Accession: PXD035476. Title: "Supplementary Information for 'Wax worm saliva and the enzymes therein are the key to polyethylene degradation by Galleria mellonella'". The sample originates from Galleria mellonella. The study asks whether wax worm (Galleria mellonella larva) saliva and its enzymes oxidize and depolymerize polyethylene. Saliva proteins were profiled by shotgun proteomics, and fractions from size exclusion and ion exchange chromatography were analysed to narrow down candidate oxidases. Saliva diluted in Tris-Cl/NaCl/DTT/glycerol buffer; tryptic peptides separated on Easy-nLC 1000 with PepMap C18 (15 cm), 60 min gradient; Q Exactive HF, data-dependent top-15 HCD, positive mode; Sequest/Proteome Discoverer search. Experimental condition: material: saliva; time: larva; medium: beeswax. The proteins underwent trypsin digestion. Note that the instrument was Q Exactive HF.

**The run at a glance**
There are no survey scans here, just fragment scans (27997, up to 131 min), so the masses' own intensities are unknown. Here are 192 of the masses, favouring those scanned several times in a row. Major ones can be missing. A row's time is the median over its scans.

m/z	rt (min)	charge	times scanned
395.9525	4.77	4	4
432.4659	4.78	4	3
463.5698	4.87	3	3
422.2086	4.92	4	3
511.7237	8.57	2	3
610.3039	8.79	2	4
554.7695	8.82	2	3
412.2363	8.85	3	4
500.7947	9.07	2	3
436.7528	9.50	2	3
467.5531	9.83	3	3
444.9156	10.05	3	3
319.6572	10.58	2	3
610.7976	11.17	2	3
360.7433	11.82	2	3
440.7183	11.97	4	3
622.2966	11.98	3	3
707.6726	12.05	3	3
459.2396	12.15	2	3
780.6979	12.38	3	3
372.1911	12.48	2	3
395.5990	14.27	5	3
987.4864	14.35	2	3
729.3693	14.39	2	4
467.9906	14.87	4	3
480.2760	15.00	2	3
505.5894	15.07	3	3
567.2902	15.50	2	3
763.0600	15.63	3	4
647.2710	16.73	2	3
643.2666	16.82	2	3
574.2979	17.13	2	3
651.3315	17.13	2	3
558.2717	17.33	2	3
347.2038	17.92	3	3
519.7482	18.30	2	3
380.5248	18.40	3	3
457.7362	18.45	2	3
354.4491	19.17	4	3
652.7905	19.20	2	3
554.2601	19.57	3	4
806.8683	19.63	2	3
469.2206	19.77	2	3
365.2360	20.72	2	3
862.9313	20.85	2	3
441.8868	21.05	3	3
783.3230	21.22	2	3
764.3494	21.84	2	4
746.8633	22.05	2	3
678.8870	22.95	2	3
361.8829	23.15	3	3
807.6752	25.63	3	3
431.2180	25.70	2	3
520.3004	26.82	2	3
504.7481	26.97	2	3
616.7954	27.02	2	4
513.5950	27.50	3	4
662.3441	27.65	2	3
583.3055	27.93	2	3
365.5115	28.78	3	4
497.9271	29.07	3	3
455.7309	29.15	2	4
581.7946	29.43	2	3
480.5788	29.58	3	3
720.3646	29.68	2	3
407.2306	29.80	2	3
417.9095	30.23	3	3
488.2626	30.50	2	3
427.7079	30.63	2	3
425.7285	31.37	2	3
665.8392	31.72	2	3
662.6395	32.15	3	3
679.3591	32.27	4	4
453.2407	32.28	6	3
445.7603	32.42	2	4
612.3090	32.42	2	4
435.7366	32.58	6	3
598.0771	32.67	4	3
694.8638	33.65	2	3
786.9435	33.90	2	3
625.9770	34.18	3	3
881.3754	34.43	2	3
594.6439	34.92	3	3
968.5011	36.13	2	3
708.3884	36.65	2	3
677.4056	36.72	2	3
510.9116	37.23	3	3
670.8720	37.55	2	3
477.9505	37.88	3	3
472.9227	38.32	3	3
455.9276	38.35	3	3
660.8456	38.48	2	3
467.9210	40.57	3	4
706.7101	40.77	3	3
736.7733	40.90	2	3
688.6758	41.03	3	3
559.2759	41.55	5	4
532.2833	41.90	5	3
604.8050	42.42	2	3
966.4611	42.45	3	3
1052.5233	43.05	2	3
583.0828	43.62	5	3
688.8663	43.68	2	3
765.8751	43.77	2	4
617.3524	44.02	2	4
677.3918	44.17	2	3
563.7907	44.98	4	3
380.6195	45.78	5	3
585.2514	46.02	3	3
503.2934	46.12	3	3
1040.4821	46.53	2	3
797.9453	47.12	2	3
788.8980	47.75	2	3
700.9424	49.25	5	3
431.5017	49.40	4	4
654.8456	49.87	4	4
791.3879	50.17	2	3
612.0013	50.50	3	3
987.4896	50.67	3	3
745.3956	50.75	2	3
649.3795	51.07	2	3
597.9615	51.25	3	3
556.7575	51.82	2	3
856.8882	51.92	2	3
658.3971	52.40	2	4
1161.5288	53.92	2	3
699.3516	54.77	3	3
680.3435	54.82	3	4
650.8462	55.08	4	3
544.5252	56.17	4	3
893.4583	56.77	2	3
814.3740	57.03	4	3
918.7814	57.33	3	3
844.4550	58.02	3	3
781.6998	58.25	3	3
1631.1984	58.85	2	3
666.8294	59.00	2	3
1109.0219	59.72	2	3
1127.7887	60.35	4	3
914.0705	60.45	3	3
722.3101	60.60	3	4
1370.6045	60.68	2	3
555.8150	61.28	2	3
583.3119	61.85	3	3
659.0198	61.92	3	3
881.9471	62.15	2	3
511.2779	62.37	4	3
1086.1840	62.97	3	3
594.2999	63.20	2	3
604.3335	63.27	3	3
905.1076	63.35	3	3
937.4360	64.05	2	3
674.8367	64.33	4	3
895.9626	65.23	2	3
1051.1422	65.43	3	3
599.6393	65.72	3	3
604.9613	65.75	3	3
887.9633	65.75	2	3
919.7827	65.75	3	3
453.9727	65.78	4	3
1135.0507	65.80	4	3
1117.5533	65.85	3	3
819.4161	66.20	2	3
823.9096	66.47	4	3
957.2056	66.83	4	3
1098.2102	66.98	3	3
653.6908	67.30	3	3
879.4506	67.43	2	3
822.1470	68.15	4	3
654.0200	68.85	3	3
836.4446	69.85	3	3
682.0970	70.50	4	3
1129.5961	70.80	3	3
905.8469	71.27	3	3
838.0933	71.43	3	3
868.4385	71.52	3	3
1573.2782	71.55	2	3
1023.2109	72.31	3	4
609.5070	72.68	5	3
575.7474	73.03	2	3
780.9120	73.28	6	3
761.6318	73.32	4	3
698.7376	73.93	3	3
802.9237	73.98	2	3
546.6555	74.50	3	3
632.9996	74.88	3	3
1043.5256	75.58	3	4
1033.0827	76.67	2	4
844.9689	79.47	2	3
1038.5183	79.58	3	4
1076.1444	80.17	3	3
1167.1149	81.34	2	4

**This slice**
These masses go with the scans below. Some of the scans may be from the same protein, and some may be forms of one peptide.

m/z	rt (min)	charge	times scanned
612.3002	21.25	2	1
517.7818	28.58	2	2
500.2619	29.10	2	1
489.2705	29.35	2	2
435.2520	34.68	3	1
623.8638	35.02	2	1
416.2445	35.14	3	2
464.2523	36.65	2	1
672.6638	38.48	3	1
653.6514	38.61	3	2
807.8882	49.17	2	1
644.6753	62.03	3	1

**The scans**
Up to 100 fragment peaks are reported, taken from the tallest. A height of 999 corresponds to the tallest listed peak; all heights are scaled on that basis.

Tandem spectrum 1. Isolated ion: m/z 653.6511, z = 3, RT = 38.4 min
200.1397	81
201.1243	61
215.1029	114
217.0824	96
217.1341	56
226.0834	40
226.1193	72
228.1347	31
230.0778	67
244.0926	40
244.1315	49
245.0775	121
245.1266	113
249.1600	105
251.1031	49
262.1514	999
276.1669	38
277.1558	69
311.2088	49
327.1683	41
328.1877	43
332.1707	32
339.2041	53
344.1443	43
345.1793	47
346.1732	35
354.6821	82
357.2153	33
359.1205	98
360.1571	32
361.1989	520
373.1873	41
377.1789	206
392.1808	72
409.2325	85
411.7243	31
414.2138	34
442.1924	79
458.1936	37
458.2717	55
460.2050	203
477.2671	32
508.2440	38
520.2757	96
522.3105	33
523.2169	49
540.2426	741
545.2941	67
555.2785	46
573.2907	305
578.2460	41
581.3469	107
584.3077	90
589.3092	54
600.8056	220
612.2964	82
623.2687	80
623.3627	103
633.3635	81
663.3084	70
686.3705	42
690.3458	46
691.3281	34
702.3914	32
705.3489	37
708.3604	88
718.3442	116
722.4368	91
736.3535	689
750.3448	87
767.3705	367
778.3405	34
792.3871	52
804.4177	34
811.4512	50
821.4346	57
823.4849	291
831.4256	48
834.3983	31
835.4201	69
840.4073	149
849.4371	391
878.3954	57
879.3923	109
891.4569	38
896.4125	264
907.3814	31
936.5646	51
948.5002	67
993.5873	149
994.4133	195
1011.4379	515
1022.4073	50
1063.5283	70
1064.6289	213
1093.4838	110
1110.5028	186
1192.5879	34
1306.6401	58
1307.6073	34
Fragment matches: 262.1514: y2, 540.2426: y4, 736.3535: b6, 1011.4379: y8, 849.4371: b7, 767.3705: y6, 573.2907: b5, 896.4125: y7, 377.1789: y3, 460.2050: b4, 994.4133: y8-NH3, 1110.5028: y9, 840.4073: b14-H2O^2, 245.0775: int. DE, 718.3442: b6-H2O, 215.1029: int. VD, 245.1266: y2-NH3, 1093.4838: y9-NH3, 879.3923: y7-NH3, 249.1600: int. IY-CO, 359.1205: int. DEN, 217.0824: b2, 520.2757: int. KDIY, 708.3604: a6, 750.3448: y6-NH3, 612.2964: y10^2, 200.1397: int. NI-CO, 442.1924: b4-H2O, 392.1808: int. DIY, 1063.5283: b9, 277.1558: int. IY, 545.2941: a5, 948.5002: b8, 878.3954: y7-H2O, 523.2169: y4-NH3, 244.1315: int. DK, 831.4256: b7-H2O, 345.1793: b3, 555.2785: b5-H2O, 328.1877: int. IVD, 344.1443: int. VDE, 327.1683: y5^2, 244.0926: int. EN, 226.0834: int. EN-H2O, 1192.5879: b10, 357.2153: int. KDI, 360.1571: y3-NH3, 228.1347: int. NI
Top candidate: TDKDIYIVDENIYDSR
Confidence: very high, 99%
Runners-up: -
Protein: Basic juvenile hormone-suppressible protein 2-like (LOC113516016, A0A6J1WMG8)

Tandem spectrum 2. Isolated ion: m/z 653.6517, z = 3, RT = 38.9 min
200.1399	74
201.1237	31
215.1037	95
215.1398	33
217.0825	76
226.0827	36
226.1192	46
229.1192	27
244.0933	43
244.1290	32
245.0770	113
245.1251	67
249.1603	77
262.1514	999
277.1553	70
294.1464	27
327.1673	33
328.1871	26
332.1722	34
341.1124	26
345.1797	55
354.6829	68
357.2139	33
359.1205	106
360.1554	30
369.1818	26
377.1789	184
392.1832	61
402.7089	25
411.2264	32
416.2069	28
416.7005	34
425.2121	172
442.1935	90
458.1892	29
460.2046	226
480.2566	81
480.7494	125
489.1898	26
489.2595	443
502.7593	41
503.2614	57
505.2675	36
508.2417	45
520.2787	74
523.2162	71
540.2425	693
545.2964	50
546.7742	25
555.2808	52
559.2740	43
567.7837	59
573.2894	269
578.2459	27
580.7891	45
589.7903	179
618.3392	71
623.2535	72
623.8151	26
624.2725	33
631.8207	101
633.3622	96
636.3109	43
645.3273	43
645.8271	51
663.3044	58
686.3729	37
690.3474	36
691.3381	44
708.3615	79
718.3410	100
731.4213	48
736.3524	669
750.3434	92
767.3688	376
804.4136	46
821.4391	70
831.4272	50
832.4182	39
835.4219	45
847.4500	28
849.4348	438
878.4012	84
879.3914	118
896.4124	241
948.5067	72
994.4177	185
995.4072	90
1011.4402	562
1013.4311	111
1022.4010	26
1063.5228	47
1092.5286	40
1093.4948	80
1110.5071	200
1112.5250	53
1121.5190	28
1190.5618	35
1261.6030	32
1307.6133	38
Same precursor as scan 1. The peaks in common include that scan's y2, y3, y4, y5^2, y6, y7, y8 and y9.
Fragment matches: 262.1514: y2, 540.2425: y4, 736.3524: b6, 1011.4402: y8, 849.4348: b7, 767.3688: y6, 573.2894: b5, 896.4124: y7, 460.2046: b4, 1110.5071: y9, 994.4177: y8-NH3, 377.1789: y3, 879.3914: y7-NH3, 245.0770: int. DE, 359.1205: int. DEN, 718.3410: b6-H2O, 215.1037: int. VD, 750.3434: y6-NH3, 442.1935: b4-H2O, 878.4012: y7-H2O, 708.3615: a6, 249.1603: int. IY-CO, 217.0825: b2, 520.2787: int. KDIY, 948.5067: b8, 523.2162: y4-NH3, 821.4391: a7, 277.1553: int. IY, 245.1251: y2-NH3, 392.1832: int. DIY, 345.1797: b3, 555.2808: b5-H2O, 545.2964: a5, 831.4272: b7-H2O, 1063.5228: b9, 244.0933: int. EN, 832.4182: b7-NH3, 226.0827: int. EN-H2O, 505.2675: int. DIYI, 357.2139: int. KDI, 327.1673: y5^2, 244.1290: int. DK, 201.1237: int. DI-CO, 360.1554: y3-NH3, 458.1892: int. VDEN, 229.1192: int. DI, 341.1124: int. DEN-H2O, 328.1871: int. IVD
Top candidate: TDKDIYIVDENIYDSR
Confidence: very high, 99%
Runners-up: -
Protein: Basic juvenile hormone-suppressible protein 2-like (LOC113516016, A0A6J1WMG8)

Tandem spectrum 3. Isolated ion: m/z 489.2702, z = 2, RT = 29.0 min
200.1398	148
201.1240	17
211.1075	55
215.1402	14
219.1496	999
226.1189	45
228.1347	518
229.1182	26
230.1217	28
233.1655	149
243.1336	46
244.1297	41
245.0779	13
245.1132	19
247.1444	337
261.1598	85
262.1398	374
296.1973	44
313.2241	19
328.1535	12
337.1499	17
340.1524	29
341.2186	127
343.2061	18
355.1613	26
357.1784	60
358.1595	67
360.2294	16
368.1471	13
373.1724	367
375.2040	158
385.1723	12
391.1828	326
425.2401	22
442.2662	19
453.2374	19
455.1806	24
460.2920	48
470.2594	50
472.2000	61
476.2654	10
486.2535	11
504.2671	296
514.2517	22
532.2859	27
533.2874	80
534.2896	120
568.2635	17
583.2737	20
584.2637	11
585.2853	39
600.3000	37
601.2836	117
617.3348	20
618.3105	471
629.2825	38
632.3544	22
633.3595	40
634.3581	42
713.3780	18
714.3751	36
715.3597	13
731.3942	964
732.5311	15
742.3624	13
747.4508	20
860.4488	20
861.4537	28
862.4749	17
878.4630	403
Fragment matches: 219.1496: a2, 731.3942: y6, 228.1347: int. LN, 618.3105: y5, 878.4630: y7, 262.1398: y2, 373.1724: y3-H2O, 247.1444: b2, 391.1828: y3, 504.2671: y4, 375.2040: int. FLN, 233.1655: int. FL-CO, 200.1398: int. LN-CO, 341.2186: int. LNI, 601.2836: y5-NH3, 261.1598: int. FL, 358.1595: int. IED, 357.1784: int. NIE, 470.2594: int. LNIE, 243.1336: int. IE, 244.1297: y2-H2O, 600.3000: y5-H2O, 340.1524: int. IED-H2O, 860.4488: y7-H2O, 245.1132: y2-NH3, 713.3780: y6-H2O, 360.2294: b3, 215.1402: int. IE-CO, 245.0779: int. ED, 486.2535: y4-H2O
Top candidate: VFLNIEDK
Confidence: very high, 99%
Runners-up: -
Protein: Basic juvenile hormone-suppressible protein 2-like (LOC113516016, A0A6J1WMG8)

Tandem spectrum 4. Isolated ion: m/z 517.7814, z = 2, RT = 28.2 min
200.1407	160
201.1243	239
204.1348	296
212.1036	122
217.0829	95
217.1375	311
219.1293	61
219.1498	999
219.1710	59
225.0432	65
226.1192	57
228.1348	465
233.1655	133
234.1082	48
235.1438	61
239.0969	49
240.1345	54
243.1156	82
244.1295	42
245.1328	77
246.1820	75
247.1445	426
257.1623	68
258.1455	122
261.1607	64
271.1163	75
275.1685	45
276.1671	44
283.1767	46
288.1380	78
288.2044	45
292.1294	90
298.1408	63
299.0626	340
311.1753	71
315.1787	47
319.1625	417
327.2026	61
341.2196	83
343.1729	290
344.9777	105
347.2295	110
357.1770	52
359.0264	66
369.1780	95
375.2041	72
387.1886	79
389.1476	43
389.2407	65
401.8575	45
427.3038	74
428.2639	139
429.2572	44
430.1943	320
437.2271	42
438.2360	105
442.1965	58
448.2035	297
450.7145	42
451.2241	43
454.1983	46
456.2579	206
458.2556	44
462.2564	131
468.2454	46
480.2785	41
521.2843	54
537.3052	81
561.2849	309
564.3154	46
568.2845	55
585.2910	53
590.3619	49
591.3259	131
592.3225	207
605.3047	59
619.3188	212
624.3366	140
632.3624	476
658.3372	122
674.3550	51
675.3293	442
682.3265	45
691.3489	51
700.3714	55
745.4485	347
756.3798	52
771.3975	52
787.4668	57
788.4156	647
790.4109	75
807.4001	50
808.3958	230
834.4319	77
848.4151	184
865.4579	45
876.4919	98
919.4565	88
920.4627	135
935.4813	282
Against scan 3, this peptide measures about 57.02 Da heavier. Recurring here: that scan's b2. Moved by the same mass: scan 3's y2 to 319.1625, y3 to 448.2035, y4 to 561.2849, y5 to 675.3293, y6 to 788.4156.
Fragment matches: 219.1498: a2, 788.4156: y6, 675.3293: y5, 247.1445: b2, 319.1625: y2, 430.1943: y3-H2O, 561.2849: y4, 448.2035: y3, 204.1348: y1, 935.4813: y7, 456.2579: b4-H2O, 341.2196: int. LNI, 375.2041: int. FLN, 771.3975: y6-NH3, 357.1770: int. NIE, 468.2454: y7^2
Top candidate: VFLNIEDK[Carbamidomethyl]
Confidence: low, 55%
Runners-up: VFLNIED[Carbamidomethyl]K (very low, 15%)
Same sequence; the site is what is uncertain.
Protein: Basic juvenile hormone-suppressible protein 2-like (LOC113516016, A0A6J1WMG8), if the peptide is right

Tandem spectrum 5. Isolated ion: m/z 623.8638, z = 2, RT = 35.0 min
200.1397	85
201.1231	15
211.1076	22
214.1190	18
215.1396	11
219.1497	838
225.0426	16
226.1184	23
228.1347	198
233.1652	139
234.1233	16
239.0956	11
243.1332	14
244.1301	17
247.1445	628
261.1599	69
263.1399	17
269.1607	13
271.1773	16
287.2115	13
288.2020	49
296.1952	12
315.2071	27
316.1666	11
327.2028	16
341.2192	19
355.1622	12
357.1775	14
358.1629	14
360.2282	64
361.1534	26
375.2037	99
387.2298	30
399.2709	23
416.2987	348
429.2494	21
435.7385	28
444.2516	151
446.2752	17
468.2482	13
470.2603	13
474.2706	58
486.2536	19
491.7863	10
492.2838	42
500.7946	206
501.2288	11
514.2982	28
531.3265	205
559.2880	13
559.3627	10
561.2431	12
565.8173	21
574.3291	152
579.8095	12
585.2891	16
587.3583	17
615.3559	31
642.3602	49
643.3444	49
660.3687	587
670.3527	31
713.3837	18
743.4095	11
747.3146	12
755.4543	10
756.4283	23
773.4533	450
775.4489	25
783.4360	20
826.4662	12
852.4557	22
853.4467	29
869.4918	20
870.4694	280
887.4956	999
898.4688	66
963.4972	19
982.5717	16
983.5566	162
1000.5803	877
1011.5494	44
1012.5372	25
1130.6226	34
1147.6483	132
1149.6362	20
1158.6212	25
Compared with scan 3, this peptide measures about 269.19 Da heavier. Shared peaks include scan 3's b2 and b3. Shifted by that mass: scan 3's y2 to 531.3265 (y4 here), y3 to 660.3687 (y5 here), y4 to 773.4533 (y6 here), y5 to 887.4956 (y7 here), y6 to 1000.5803 (y8 here).
Fragment matches: 887.4956: y7, 1000.5803: y8, 219.1497: a2, 247.1445: b2, 660.3687: y5, 773.4533: y6, 416.2987: y3, 870.4694: y7-NH3, 500.7946: y8^2, 531.3265: y4, 228.1347: int. LN, 983.5566: y8-NH3, 574.3291: y9^2, 444.2516: y7^2, 233.1652: int. FL-CO, 1147.6483: y9, 375.2037: int. FLN, 200.1397: int. LN-CO, 261.1599: int. FL, 360.2282: b3, 474.2706: b4, 643.3444: y5-NH3, 642.3602: y5-H2O, 288.2020: y2, 492.2838: y8-NH3^2, 1130.6226: y9-NH3, 387.2298: y6^2, 514.2982: y4-NH3, 435.7385: y7-NH3^2, 399.2709: y3-NH3, 756.4283: y6-NH3, 565.8173: y9-NH3^2, 869.4918: y7-H2O, 486.2536: int. IEDK, 341.2192: int. LNI, 446.2752: a4, 244.1301: int. DK, 587.3583: b5, 982.5717: y8-H2O, 271.1773: y2-NH3, 358.1629: int. IED, 243.1332: int. IE, 357.1775: int. NIE, 470.2603: int. LNIE, 215.1396: int. IE-CO, 491.7863: y8-H2O^2, 559.3627: a5
Top candidate: VFLNIEDKLR
Confidence: very high, 99%
Runners-up: -
Protein: Basic juvenile hormone-suppressible protein 2-like (LOC113516016, A0A6J1WMG8)

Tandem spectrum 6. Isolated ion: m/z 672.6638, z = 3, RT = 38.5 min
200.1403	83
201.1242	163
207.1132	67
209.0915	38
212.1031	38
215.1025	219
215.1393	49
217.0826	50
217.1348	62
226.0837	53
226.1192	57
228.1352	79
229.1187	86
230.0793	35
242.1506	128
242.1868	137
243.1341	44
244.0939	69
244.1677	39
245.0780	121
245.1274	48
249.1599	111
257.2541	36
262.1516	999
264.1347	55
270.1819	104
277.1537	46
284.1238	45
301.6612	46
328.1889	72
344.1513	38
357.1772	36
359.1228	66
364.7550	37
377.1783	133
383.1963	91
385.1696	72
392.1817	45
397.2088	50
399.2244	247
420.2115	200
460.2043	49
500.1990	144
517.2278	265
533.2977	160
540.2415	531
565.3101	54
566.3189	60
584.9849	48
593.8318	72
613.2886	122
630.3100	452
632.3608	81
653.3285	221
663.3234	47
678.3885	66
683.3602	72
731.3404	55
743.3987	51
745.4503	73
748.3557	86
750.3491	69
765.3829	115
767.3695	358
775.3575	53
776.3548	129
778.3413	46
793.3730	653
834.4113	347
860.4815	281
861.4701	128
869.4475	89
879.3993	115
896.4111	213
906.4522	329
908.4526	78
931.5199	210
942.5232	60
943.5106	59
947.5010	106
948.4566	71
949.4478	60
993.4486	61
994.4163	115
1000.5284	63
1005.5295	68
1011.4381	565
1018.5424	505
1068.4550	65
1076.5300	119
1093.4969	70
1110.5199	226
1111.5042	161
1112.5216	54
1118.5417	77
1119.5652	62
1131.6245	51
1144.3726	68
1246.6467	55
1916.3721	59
Fragment matches: 262.1516: y2, 793.3730: b6, 1011.4381: y8, 540.2415: y4, 630.3100: b5, 767.3695: y6, 906.4522: b7, 517.2278: b4, 653.3285: y5, 215.1025: int. VD, 896.4111: y7, 201.1242: int. DI-CO, 500.1990: b4-NH3, 377.1783: y3, 776.3548: b6-NH3, 613.2886: b5-NH3, 245.0780: int. DE, 765.3829: a6, 994.4163: y8-NH3, 249.1599: int. IY-CO, 229.1187: int. DI, 200.1403: int. NI-CO, 228.1352: int. NI, 385.1696: b3-NH3, 328.1889: int. IVD, 244.0939: int. EN, 750.3491: y6-NH3, 1005.5295: b8, 359.1228: int. DEN, 949.4478: y15-NH3^2, 226.0837: int. EN-H2O, 775.3575: b6-H2O, 217.0826: b2, 245.1274: y2-NH3, 277.1537: int. IY, 392.1817: int. DIY, 357.1772: int. ENI
Top candidate: TDK[Carbamidomethyl]DIYIVDENIYDSR
Confidence: very low, 20%
Runners-up: [Carbamidomethyl]-TDKDIYIVDENIYDSR (very low, 15%)
Same sequence; the site is what is uncertain.
Protein: Basic juvenile hormone-suppressible protein 2-like (LOC113516016, A0A6J1WMG8), if the peptide is right

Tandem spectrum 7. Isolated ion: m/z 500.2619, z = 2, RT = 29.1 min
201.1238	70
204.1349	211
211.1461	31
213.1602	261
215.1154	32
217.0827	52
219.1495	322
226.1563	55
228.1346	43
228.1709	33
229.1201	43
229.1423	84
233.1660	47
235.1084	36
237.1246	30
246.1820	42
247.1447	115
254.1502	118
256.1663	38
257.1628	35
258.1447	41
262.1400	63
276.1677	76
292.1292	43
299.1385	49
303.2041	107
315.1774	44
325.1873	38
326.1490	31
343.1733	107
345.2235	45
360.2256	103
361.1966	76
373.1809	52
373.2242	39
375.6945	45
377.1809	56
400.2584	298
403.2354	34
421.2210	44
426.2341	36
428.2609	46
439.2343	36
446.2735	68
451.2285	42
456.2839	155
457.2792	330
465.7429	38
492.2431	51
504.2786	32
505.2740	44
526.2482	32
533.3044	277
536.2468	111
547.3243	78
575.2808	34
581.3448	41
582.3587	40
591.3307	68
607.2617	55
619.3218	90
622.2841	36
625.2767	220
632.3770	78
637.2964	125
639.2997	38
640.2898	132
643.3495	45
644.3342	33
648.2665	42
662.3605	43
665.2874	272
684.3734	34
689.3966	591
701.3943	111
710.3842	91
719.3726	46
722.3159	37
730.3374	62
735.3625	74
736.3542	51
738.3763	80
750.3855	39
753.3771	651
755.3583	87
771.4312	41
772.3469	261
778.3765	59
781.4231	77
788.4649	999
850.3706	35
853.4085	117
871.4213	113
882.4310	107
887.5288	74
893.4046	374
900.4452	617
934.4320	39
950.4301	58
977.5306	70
Compared with scan 3, this peptide measures about 21.98 Da heavier. Recurring here: scan 3's b2, b3 and y2. Moved by the same mass: scan 3's y4 to 526.2482, y5 to 640.2898, y6 to 753.3771, y7 to 900.4452.
Fragment matches: 753.3771: y6, 900.4452: y7, 219.1495: a2, 640.2898: y5, 853.4085: b7, 247.1447: b2, 882.4310: y7-H2O, 360.2256: b3, 710.3842: a6, 738.3763: b6, 735.3625: y6-H2O, 262.1400: y2, 492.2431: int. LNIE[Cation:Na], 736.3542: y6-NH3, 622.2841: y5-H2O, 526.2482: y4
Top candidate: VFLNIEDK, carrying a sodium ion in place of a proton (+21.982 Da) at an undetermined site
Confidence: high, 90%
Runners-up: -
Protein: Basic juvenile hormone-suppressible protein 2-like (LOC113516016, A0A6J1WMG8)

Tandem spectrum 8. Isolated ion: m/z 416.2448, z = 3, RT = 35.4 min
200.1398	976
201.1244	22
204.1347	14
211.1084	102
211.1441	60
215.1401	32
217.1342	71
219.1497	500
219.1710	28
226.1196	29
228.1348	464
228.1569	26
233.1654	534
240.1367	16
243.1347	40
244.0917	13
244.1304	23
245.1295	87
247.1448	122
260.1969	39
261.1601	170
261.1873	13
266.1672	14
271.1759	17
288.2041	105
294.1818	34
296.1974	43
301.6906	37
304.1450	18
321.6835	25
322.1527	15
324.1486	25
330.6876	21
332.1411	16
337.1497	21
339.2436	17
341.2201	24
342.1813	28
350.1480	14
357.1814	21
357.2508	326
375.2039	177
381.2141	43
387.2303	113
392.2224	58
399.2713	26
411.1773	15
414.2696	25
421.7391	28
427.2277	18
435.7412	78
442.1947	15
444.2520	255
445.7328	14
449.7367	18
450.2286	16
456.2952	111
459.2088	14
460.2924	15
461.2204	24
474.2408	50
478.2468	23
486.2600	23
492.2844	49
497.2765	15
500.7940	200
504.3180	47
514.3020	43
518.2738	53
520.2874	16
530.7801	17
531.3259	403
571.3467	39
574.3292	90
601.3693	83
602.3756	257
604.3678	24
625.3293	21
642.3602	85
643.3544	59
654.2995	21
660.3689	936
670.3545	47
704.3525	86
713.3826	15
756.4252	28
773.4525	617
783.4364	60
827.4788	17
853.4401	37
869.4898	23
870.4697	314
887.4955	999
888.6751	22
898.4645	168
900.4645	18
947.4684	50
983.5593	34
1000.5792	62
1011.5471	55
Same neutral mass as scan 5, at another charge and at about the same time. The peaks in common include that scan's y5, y6, y6^2, y7, y7^2, y8, y8^2 and y9^2.
Fragment matches: 887.4955: y7, 200.1398: y3-NH3^2, 660.3689: y5, 773.4525: y6, 233.1654: int. FL-CO, 219.1497: a2, 228.1348: int. LN, 531.3259: y4, 870.4697: y7-NH3, 444.2520: y7^2, 500.7940: y8^2, 375.2039: int. FLN, 261.1601: int. FL, 247.1448: b2, 387.2303: y6^2, 288.2041: y2, 574.3292: y9^2, 642.3602: y5-H2O, 435.7412: y7-NH3^2, 1000.5792: y8, 492.2844: y8-NH3^2, 514.3020: y4-NH3, 243.1347: int. IE, 983.5593: y8-NH3, 215.1401: int. IE-CO, 756.4252: y6-NH3, 399.2713: y3-NH3, 321.6835: y5-H2O^2, 341.2201: int. LNI, 486.2600: int. IEDK, 869.4898: y7-H2O, 244.1304: int. DK, 330.6876: y5^2, 271.1759: y2-NH3, 266.1672: y4^2
Top candidate: VFLNIEDKLR
Confidence: very high, 99%
Runners-up: -
Protein: Basic juvenile hormone-suppressible protein 2-like (LOC113516016, A0A6J1WMG8)

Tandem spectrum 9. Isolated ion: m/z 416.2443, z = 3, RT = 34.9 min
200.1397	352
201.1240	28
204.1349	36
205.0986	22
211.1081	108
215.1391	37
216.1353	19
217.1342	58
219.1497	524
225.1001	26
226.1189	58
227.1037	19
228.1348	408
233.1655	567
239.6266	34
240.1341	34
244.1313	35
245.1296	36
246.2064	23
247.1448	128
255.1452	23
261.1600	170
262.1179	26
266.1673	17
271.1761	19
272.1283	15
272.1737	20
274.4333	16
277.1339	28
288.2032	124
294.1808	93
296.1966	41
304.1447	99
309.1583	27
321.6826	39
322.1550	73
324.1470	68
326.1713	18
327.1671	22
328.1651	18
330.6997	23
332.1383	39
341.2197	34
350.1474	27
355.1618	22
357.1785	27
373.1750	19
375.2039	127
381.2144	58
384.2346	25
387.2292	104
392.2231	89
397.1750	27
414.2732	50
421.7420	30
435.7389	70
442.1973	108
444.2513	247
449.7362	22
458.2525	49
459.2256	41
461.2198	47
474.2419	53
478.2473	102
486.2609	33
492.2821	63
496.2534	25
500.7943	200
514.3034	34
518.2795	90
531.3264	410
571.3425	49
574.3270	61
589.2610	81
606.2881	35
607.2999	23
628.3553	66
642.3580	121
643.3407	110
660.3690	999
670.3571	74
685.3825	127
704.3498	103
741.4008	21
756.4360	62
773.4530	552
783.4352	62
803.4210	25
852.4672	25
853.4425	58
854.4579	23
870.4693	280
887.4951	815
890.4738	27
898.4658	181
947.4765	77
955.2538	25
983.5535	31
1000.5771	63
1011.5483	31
The same precursor as scan 8. The peaks in common include scan 8's y5, y6, y6^2, y7, y7^2, y8, y8^2 and y9^2.
Fragment matches: 660.3690: y5, 887.4951: y7, 233.1655: int. FL-CO, 773.4530: y6, 219.1497: a2, 531.3264: y4, 228.1348: int. LN, 200.1397: y3-NH3^2, 870.4693: y7-NH3, 444.2513: y7^2, 500.7943: y8^2, 261.1600: int. FL, 247.1448: b2, 375.2039: int. FLN, 288.2032: y2, 642.3580: y5-H2O, 643.3407: y5-NH3, 387.2292: y6^2, 435.7389: y7-NH3^2, 1000.5771: y8, 492.2821: y8-NH3^2, 574.3270: y9^2, 321.6826: y5-H2O^2, 244.1313: int. DK, 514.3034: y4-NH3, 341.2197: int. LNI, 983.5535: y8-NH3, 357.1785: int. NIE, 355.1618: int. EDK-H2O, 271.1761: y2-NH3, 216.1353: int. DK-CO, 373.1750: int. EDK, 266.1673: y4^2
Top candidate: VFLNIEDKLR
Confidence: very high, 99%
Runners-up: -
Protein: Basic juvenile hormone-suppressible protein 2-like (LOC113516016, A0A6J1WMG8)

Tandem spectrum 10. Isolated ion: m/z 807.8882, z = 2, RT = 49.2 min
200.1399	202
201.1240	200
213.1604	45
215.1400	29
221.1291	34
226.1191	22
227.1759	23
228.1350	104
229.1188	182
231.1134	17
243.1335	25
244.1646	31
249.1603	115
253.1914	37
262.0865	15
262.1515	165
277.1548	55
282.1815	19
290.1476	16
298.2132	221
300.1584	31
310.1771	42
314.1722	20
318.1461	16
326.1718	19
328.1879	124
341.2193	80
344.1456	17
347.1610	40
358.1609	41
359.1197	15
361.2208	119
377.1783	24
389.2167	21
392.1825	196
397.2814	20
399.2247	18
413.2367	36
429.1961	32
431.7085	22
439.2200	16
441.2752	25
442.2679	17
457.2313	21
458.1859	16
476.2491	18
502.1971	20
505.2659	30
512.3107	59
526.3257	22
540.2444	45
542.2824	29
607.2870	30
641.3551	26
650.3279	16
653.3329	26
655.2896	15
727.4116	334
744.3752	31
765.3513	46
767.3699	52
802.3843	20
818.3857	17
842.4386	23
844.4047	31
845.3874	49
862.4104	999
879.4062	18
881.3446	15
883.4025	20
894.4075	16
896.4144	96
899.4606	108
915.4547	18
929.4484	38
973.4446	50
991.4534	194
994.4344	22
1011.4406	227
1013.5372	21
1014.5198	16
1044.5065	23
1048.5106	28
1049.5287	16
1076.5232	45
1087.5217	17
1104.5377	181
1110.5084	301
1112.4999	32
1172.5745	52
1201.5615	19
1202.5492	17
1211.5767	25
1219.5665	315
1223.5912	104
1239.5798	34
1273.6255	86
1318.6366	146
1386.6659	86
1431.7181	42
Compared with scan 1, the neutral mass is about 344.17 Da lighter. Shared peaks include scan 1's y2, y3, y4, y6, y7, y8 and y9. Moved by the same mass: scan 1's b5 to 229.1188 (b2 here), b6 to 392.1825 (b3 here), b7 to 505.2659 (b4 here).
Fragment matches: 1110.5084: y9, 1011.4406: y8, 201.1240: a2, 392.1825: b3, 229.1188: b2, 262.1515: y2, 328.1879: int. IVD, 1223.5912: y10, 896.4144: y7, 1386.6659: y11, 767.3699: y6, 540.2444: y4, 505.2659: b4, 653.3329: y5, 377.1783: y3, 457.2313: int. IVDE, 344.1456: int. VDE, 458.1859: int. VDEN, 359.1197: int. DEN
Top candidate: DIYIVDENIYDSR
Confidence: very high, 99%
Runners-up: -
Protein: Basic juvenile hormone-suppressible protein 2-like (LOC113516016, A0A6J1WMG8)
Probable second peptide in the scan: AILVDLEPGTMDSVR [z=2] - 298.2132: b3, 361.2208: y3, 397.2814: b4, 476.2491: y4, 512.3107: b5, 607.2870: y5, 862.4104: y8, 991.4534: y9, 1104.5377: y10, 1219.5665: y11, 1318.6366: y12, 1431.7181: y13

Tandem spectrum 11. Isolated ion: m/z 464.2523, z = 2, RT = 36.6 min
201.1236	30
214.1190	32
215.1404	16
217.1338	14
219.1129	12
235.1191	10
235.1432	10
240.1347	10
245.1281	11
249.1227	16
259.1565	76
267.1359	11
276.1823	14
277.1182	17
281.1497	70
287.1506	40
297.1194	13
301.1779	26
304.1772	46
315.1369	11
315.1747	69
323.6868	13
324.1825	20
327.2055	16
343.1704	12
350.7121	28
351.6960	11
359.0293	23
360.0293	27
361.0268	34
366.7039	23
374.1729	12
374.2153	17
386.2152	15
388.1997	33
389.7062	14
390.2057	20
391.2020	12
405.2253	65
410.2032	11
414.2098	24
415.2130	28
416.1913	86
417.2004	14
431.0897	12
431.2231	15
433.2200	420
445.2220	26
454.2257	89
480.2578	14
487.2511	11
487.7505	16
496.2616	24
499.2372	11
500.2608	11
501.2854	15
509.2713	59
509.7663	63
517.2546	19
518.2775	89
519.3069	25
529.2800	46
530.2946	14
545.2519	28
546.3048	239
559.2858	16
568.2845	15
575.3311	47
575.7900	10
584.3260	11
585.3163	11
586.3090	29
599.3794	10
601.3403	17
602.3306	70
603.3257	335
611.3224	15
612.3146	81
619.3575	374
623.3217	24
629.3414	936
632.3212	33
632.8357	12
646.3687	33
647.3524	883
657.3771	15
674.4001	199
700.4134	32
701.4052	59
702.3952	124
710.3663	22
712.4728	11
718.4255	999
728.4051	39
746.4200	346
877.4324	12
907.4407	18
Fragment matches: 718.4255: a6, 629.3414: b5-H2O, 647.3524: b5, 433.2200: b3, 619.3575: a5, 746.4200: b6, 546.3048: b4, 416.1913: b3-NH3, 281.1497: y2, 315.1747: b5-H2O^2, 405.2253: a3, 304.1772: b2, 529.2800: b4-NH3, 287.1506: b2-NH3, 728.4051: b6-H2O, 201.1236: int. TV, 415.2130: b3-H2O, 324.1825: b5^2, 390.2057: int. FEL, 277.1182: int. FE, 215.1404: int. LT, 249.1227: int. FE-CO, 276.1823: a2
Top candidate: RFELTVY
Confidence: high, 90%
Runners-up: -
Protein: Basic juvenile hormone-suppressible protein 2-like (LOC113516016, A0A6J1WMG8)

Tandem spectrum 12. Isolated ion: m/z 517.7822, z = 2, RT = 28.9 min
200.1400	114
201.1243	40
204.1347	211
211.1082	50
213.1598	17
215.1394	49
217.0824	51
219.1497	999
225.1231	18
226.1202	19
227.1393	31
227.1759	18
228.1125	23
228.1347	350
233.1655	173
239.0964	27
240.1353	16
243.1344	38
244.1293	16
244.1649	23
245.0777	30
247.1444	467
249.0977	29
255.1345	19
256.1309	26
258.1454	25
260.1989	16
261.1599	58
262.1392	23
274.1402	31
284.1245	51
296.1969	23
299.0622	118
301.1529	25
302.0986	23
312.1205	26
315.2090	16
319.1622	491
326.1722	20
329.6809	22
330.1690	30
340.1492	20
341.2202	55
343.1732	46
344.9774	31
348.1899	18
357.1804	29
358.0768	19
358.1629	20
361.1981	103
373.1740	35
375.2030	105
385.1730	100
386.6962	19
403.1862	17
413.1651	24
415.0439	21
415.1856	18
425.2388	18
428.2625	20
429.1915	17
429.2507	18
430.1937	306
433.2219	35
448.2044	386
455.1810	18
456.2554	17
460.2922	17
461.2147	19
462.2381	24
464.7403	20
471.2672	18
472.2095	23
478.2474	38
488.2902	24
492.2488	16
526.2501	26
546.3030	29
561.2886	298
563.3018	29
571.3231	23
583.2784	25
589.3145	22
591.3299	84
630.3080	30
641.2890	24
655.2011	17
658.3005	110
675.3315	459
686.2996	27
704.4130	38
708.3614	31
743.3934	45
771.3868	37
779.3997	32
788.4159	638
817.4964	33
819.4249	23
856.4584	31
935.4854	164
Relative to scan 3, this peptide measures about 57.02 Da heavier. The peaks in common include that scan's b2. Moved by the same mass: that scan's y2 to 319.1622, y3 to 448.2044, y4 to 561.2886, y5 to 675.3315, y6 to 788.4159.
Fragment matches: 219.1497: a2, 788.4159: y6, 319.1622: y2, 247.1444: b2, 675.3315: y5, 448.2044: y3, 228.1347: int. LN, 430.1937: y3-H2O, 561.2886: y4, 204.1347: y1, 233.1655: int. FL-CO, 935.4854: y7, 200.1400: int. LN-CO, 658.3005: y5-NH3, 375.2030: int. FLN, 261.1599: int. FL, 341.2202: int. LNI, 217.0824: int. ED-CO, 215.1394: int. IE-CO, 243.1344: int. IE, 771.3868: y6-NH3, 245.0777: int. ED, 357.1804: int. NIE, 301.1529: y2-H2O, 488.2902: int. FLNI, 340.1492: int. IED-H2O, 358.1629: int. IED, 225.1231: int. IE-H2O
Top candidate: VFLNIEDK[Carbamidomethyl]
Confidence: moderate, 65%
Runners-up: VFLNIED[Carbamidomethyl]K (very low, 5%)
Same sequence; the site is what is uncertain.
Protein: Basic juvenile hormone-suppressible protein 2-like (LOC113516016, A0A6J1WMG8), if the peptide is right

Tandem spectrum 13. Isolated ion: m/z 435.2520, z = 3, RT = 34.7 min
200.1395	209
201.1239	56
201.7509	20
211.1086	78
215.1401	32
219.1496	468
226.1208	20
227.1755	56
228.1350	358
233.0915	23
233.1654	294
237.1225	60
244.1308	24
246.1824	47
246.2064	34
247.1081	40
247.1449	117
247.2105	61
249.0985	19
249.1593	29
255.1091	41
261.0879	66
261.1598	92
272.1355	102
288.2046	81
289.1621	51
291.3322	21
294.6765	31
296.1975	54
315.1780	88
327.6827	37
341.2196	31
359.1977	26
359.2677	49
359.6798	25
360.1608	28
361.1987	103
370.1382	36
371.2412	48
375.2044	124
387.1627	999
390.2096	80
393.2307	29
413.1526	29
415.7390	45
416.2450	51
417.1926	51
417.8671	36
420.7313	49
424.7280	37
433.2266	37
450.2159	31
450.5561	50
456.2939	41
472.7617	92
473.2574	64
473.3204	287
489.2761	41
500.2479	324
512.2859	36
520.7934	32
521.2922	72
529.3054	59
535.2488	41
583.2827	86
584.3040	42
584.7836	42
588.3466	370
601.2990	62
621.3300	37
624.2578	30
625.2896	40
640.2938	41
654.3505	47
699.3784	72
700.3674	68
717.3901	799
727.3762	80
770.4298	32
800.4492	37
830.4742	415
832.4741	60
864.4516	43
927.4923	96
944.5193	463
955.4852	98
Compared with scan 5, this peptide measures about 57.02 Da heavier. Recurring here: that scan's b2 and y2. Shifted by that mass, divided by the ion's charge: that scan's y3 to 473.3204, y4 to 588.3466, y5 to 717.3901, y6 to 830.4742, y6^2 to 415.7390.
Fragment matches: 717.3901: y5, 219.1496: a2, 944.5193: y7, 830.4742: y6, 588.3466: y4, 228.1350: int. LN, 233.1654: int. FL-CO, 473.3204: y3, 200.1395: int. LN-CO, 375.2044: int. FLN, 247.1449: b2, 927.4923: y7-NH3, 261.1598: int. FL, 472.7617: y7^2, 288.2046: y2, 699.3784: b6-NH3, 700.3674: y5-NH3, 529.3054: y8^2, 415.7390: y6^2, 456.2939: y3-NH3, 520.7934: y8-NH3^2, 341.2196: int. LNI, 294.6765: y4^2, 359.1977: y5^2
Top candidate: VFLNIEDK[Carbamidomethyl]LR
Confidence: high, 90%
Runners-up: -
Protein: Basic juvenile hormone-suppressible protein 2-like (LOC113516016, A0A6J1WMG8)

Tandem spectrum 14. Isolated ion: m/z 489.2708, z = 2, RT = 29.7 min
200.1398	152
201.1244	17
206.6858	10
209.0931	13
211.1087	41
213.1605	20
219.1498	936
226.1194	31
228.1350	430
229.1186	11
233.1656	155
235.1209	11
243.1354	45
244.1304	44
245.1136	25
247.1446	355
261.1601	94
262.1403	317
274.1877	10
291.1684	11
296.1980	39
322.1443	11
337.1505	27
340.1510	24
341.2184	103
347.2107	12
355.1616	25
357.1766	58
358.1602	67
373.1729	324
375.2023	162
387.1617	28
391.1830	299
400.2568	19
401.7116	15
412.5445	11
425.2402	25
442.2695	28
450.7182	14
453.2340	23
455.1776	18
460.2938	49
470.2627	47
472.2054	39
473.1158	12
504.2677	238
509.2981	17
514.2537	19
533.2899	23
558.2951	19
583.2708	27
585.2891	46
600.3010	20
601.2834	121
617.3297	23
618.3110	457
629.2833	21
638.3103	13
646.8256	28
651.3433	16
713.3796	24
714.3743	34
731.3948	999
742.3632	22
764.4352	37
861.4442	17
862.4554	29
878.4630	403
Same precursor as scan 3. The peaks in common include that scan's b2, y2, y3, y4, y5, y6 and y7.
Fragment matches: 731.3948: y6, 219.1498: a2, 618.3110: y5, 228.1350: int. LN, 878.4630: y7, 247.1446: b2, 373.1729: y3-H2O, 262.1403: y2, 391.1830: y3, 504.2677: y4, 375.2023: int. FLN, 233.1656: int. FL-CO, 200.1398: int. LN-CO, 601.2834: y5-NH3, 341.2184: int. LNI, 261.1601: int. FL, 358.1602: int. IED, 357.1766: int. NIE, 470.2627: int. LNIE, 243.1354: int. IE, 244.1304: y2-H2O, 472.2054: int. NIED, 714.3743: y6-NH3, 245.1136: y2-NH3, 340.1510: int. IED-H2O, 713.3796: y6-H2O, 600.3010: y5-H2O, 861.4442: y7-NH3
Top candidate: VFLNIEDK
Confidence: very high, 99%
Runners-up: -
Protein: Basic juvenile hormone-suppressible protein 2-like (LOC113516016, A0A6J1WMG8)

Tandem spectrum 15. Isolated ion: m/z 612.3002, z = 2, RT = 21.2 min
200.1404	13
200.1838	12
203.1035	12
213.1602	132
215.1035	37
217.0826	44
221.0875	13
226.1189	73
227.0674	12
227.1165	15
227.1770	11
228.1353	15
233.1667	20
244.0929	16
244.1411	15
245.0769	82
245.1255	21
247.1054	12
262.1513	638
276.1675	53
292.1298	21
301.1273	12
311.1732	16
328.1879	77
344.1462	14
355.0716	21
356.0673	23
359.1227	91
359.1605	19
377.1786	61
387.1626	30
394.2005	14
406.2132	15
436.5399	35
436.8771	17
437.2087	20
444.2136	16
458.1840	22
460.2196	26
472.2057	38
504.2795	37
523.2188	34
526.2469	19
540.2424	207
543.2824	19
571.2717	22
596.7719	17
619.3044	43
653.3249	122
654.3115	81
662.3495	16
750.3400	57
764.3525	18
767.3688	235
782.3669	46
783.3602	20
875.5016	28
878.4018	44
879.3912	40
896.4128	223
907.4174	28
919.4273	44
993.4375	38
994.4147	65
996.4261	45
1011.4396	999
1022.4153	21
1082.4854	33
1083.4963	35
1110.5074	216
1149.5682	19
Against scan 10, the neutral mass is about 391.18 Da lighter. The peaks in common include scan 10's y2, y3, y4, y5, y6, y7, y8 and y9.
Fragment matches: 1011.4396: y8, 262.1513: y2, 767.3688: y6, 896.4128: y7, 1110.5074: y9, 540.2424: y4, 213.1602: b2, 653.3249: y5, 359.1227: int. DEN, 245.0769: int. DE, 328.1879: b3, 994.4147: y8-NH3, 377.1786: y3, 750.3400: y6-NH3, 878.4018: y7-H2O, 217.0826: int. DE-CO, 879.3912: y7-NH3, 472.2057: int. DENI, 993.4375: y8-H2O, 215.1035: int. VD, 523.2188: y4-NH3, 571.2717: b5, 245.1255: y2-NH3, 543.2824: a5, 244.0929: int. EN, 228.1353: int. NI, 244.1411: y2-H2O, 344.1462: int. VDE, 200.1404: int. NI-CO, 227.0674: int. DE-H2O
Top candidate: IVDENIYDSR
Confidence: very high, 99%
Runners-up: -
Protein: Basic juvenile hormone-suppressible protein 2-like (LOC113516016, A0A6J1WMG8)

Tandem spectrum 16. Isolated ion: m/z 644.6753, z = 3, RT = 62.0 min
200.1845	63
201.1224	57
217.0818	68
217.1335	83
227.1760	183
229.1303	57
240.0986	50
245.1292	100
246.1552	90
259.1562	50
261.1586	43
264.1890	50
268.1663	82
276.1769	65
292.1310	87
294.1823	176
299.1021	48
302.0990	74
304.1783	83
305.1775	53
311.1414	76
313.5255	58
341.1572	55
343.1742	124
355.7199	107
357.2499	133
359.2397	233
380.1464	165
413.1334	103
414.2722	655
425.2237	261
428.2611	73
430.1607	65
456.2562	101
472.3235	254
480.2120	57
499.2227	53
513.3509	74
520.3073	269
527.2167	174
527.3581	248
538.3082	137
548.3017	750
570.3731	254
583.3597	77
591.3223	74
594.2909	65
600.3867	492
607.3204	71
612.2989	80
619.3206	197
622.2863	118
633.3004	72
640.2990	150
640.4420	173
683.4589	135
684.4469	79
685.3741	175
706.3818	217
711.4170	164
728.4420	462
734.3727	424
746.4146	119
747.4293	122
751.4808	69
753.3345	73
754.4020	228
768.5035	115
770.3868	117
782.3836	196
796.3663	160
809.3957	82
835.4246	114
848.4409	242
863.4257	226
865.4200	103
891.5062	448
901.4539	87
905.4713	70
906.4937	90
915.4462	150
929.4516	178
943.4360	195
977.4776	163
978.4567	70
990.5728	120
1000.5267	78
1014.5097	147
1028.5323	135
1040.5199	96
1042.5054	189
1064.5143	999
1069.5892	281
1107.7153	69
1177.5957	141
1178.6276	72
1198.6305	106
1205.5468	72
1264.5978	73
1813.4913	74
Fragment matches: 600.3867: y5, 728.4420: y6, 891.5062: y7, 472.3235: y4, 359.2397: y3, 711.4170: y6-NH3, 746.4146: b6, 1040.5199: b8, 246.1552: y2, 304.1783: b2, 583.3597: y5-NH3, 276.1769: a2, 229.1303: y2-NH3
Top candidate: RFELTVYMYQQILAR selected as M+1
Confidence: high, 90%
Runners-up: -
Protein: Basic juvenile hormone-suppressible protein 2-like (LOC113516016, A0A6J1WMG8)

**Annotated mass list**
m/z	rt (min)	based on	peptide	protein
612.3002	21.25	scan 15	IVDENIYDSR	Basic juvenile hormone-suppressible protein 2-like (A0A6J1WMG8)
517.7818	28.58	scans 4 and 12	VFLNIEDK[Carbamidomethyl] (uncertain)	Basic juvenile hormone-suppressible protein 2-like (A0A6J1WMG8), if the peptide is right
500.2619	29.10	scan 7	VFLNIEDK with a sodium ion in place of a proton (+21.982 Da); the site is not settled	Basic juvenile hormone-suppressible protein 2-like (A0A6J1WMG8)
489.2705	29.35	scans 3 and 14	VFLNIEDK	Basic juvenile hormone-suppressible protein 2-like (A0A6J1WMG8)
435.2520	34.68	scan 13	VFLNIEDK[Carbamidomethyl]LR	Basic juvenile hormone-suppressible protein 2-like (A0A6J1WMG8)
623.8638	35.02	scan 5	VFLNIEDKLR	Basic juvenile hormone-suppressible protein 2-like (A0A6J1WMG8)
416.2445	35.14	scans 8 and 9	VFLNIEDKLR	Basic juvenile hormone-suppressible protein 2-like (A0A6J1WMG8)
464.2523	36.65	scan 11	RFELTVY	Basic juvenile hormone-suppressible protein 2-like (A0A6J1WMG8)
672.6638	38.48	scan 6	TDK[Carbamidomethyl]DIYIVDENIYDSR (only a guess)	Basic juvenile hormone-suppressible protein 2-like (A0A6J1WMG8), if the peptide is right
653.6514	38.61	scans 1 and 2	TDKDIYIVDENIYDSR	Basic juvenile hormone-suppressible protein 2-like (A0A6J1WMG8)
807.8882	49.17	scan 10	DIYIVDENIYDSR	Basic juvenile hormone-suppressible protein 2-like (A0A6J1WMG8)
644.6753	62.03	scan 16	RFELTVYMYQQILAR selected as M+1	Basic juvenile hormone-suppressible protein 2-like (A0A6J1WMG8)

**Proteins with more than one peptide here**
- Scans 1, 2, 3, 5, 7, 8, 9, 10, 11, 13, 14, 15 and 16: 7 peptides of Basic juvenile hormone-suppressible protein 2-like (LOC113516016, A0A6J1WMG8). These scans cover residues 197-222 and 258-272 of its 754 residues. Scans 4, 6 and 12 may belong here too.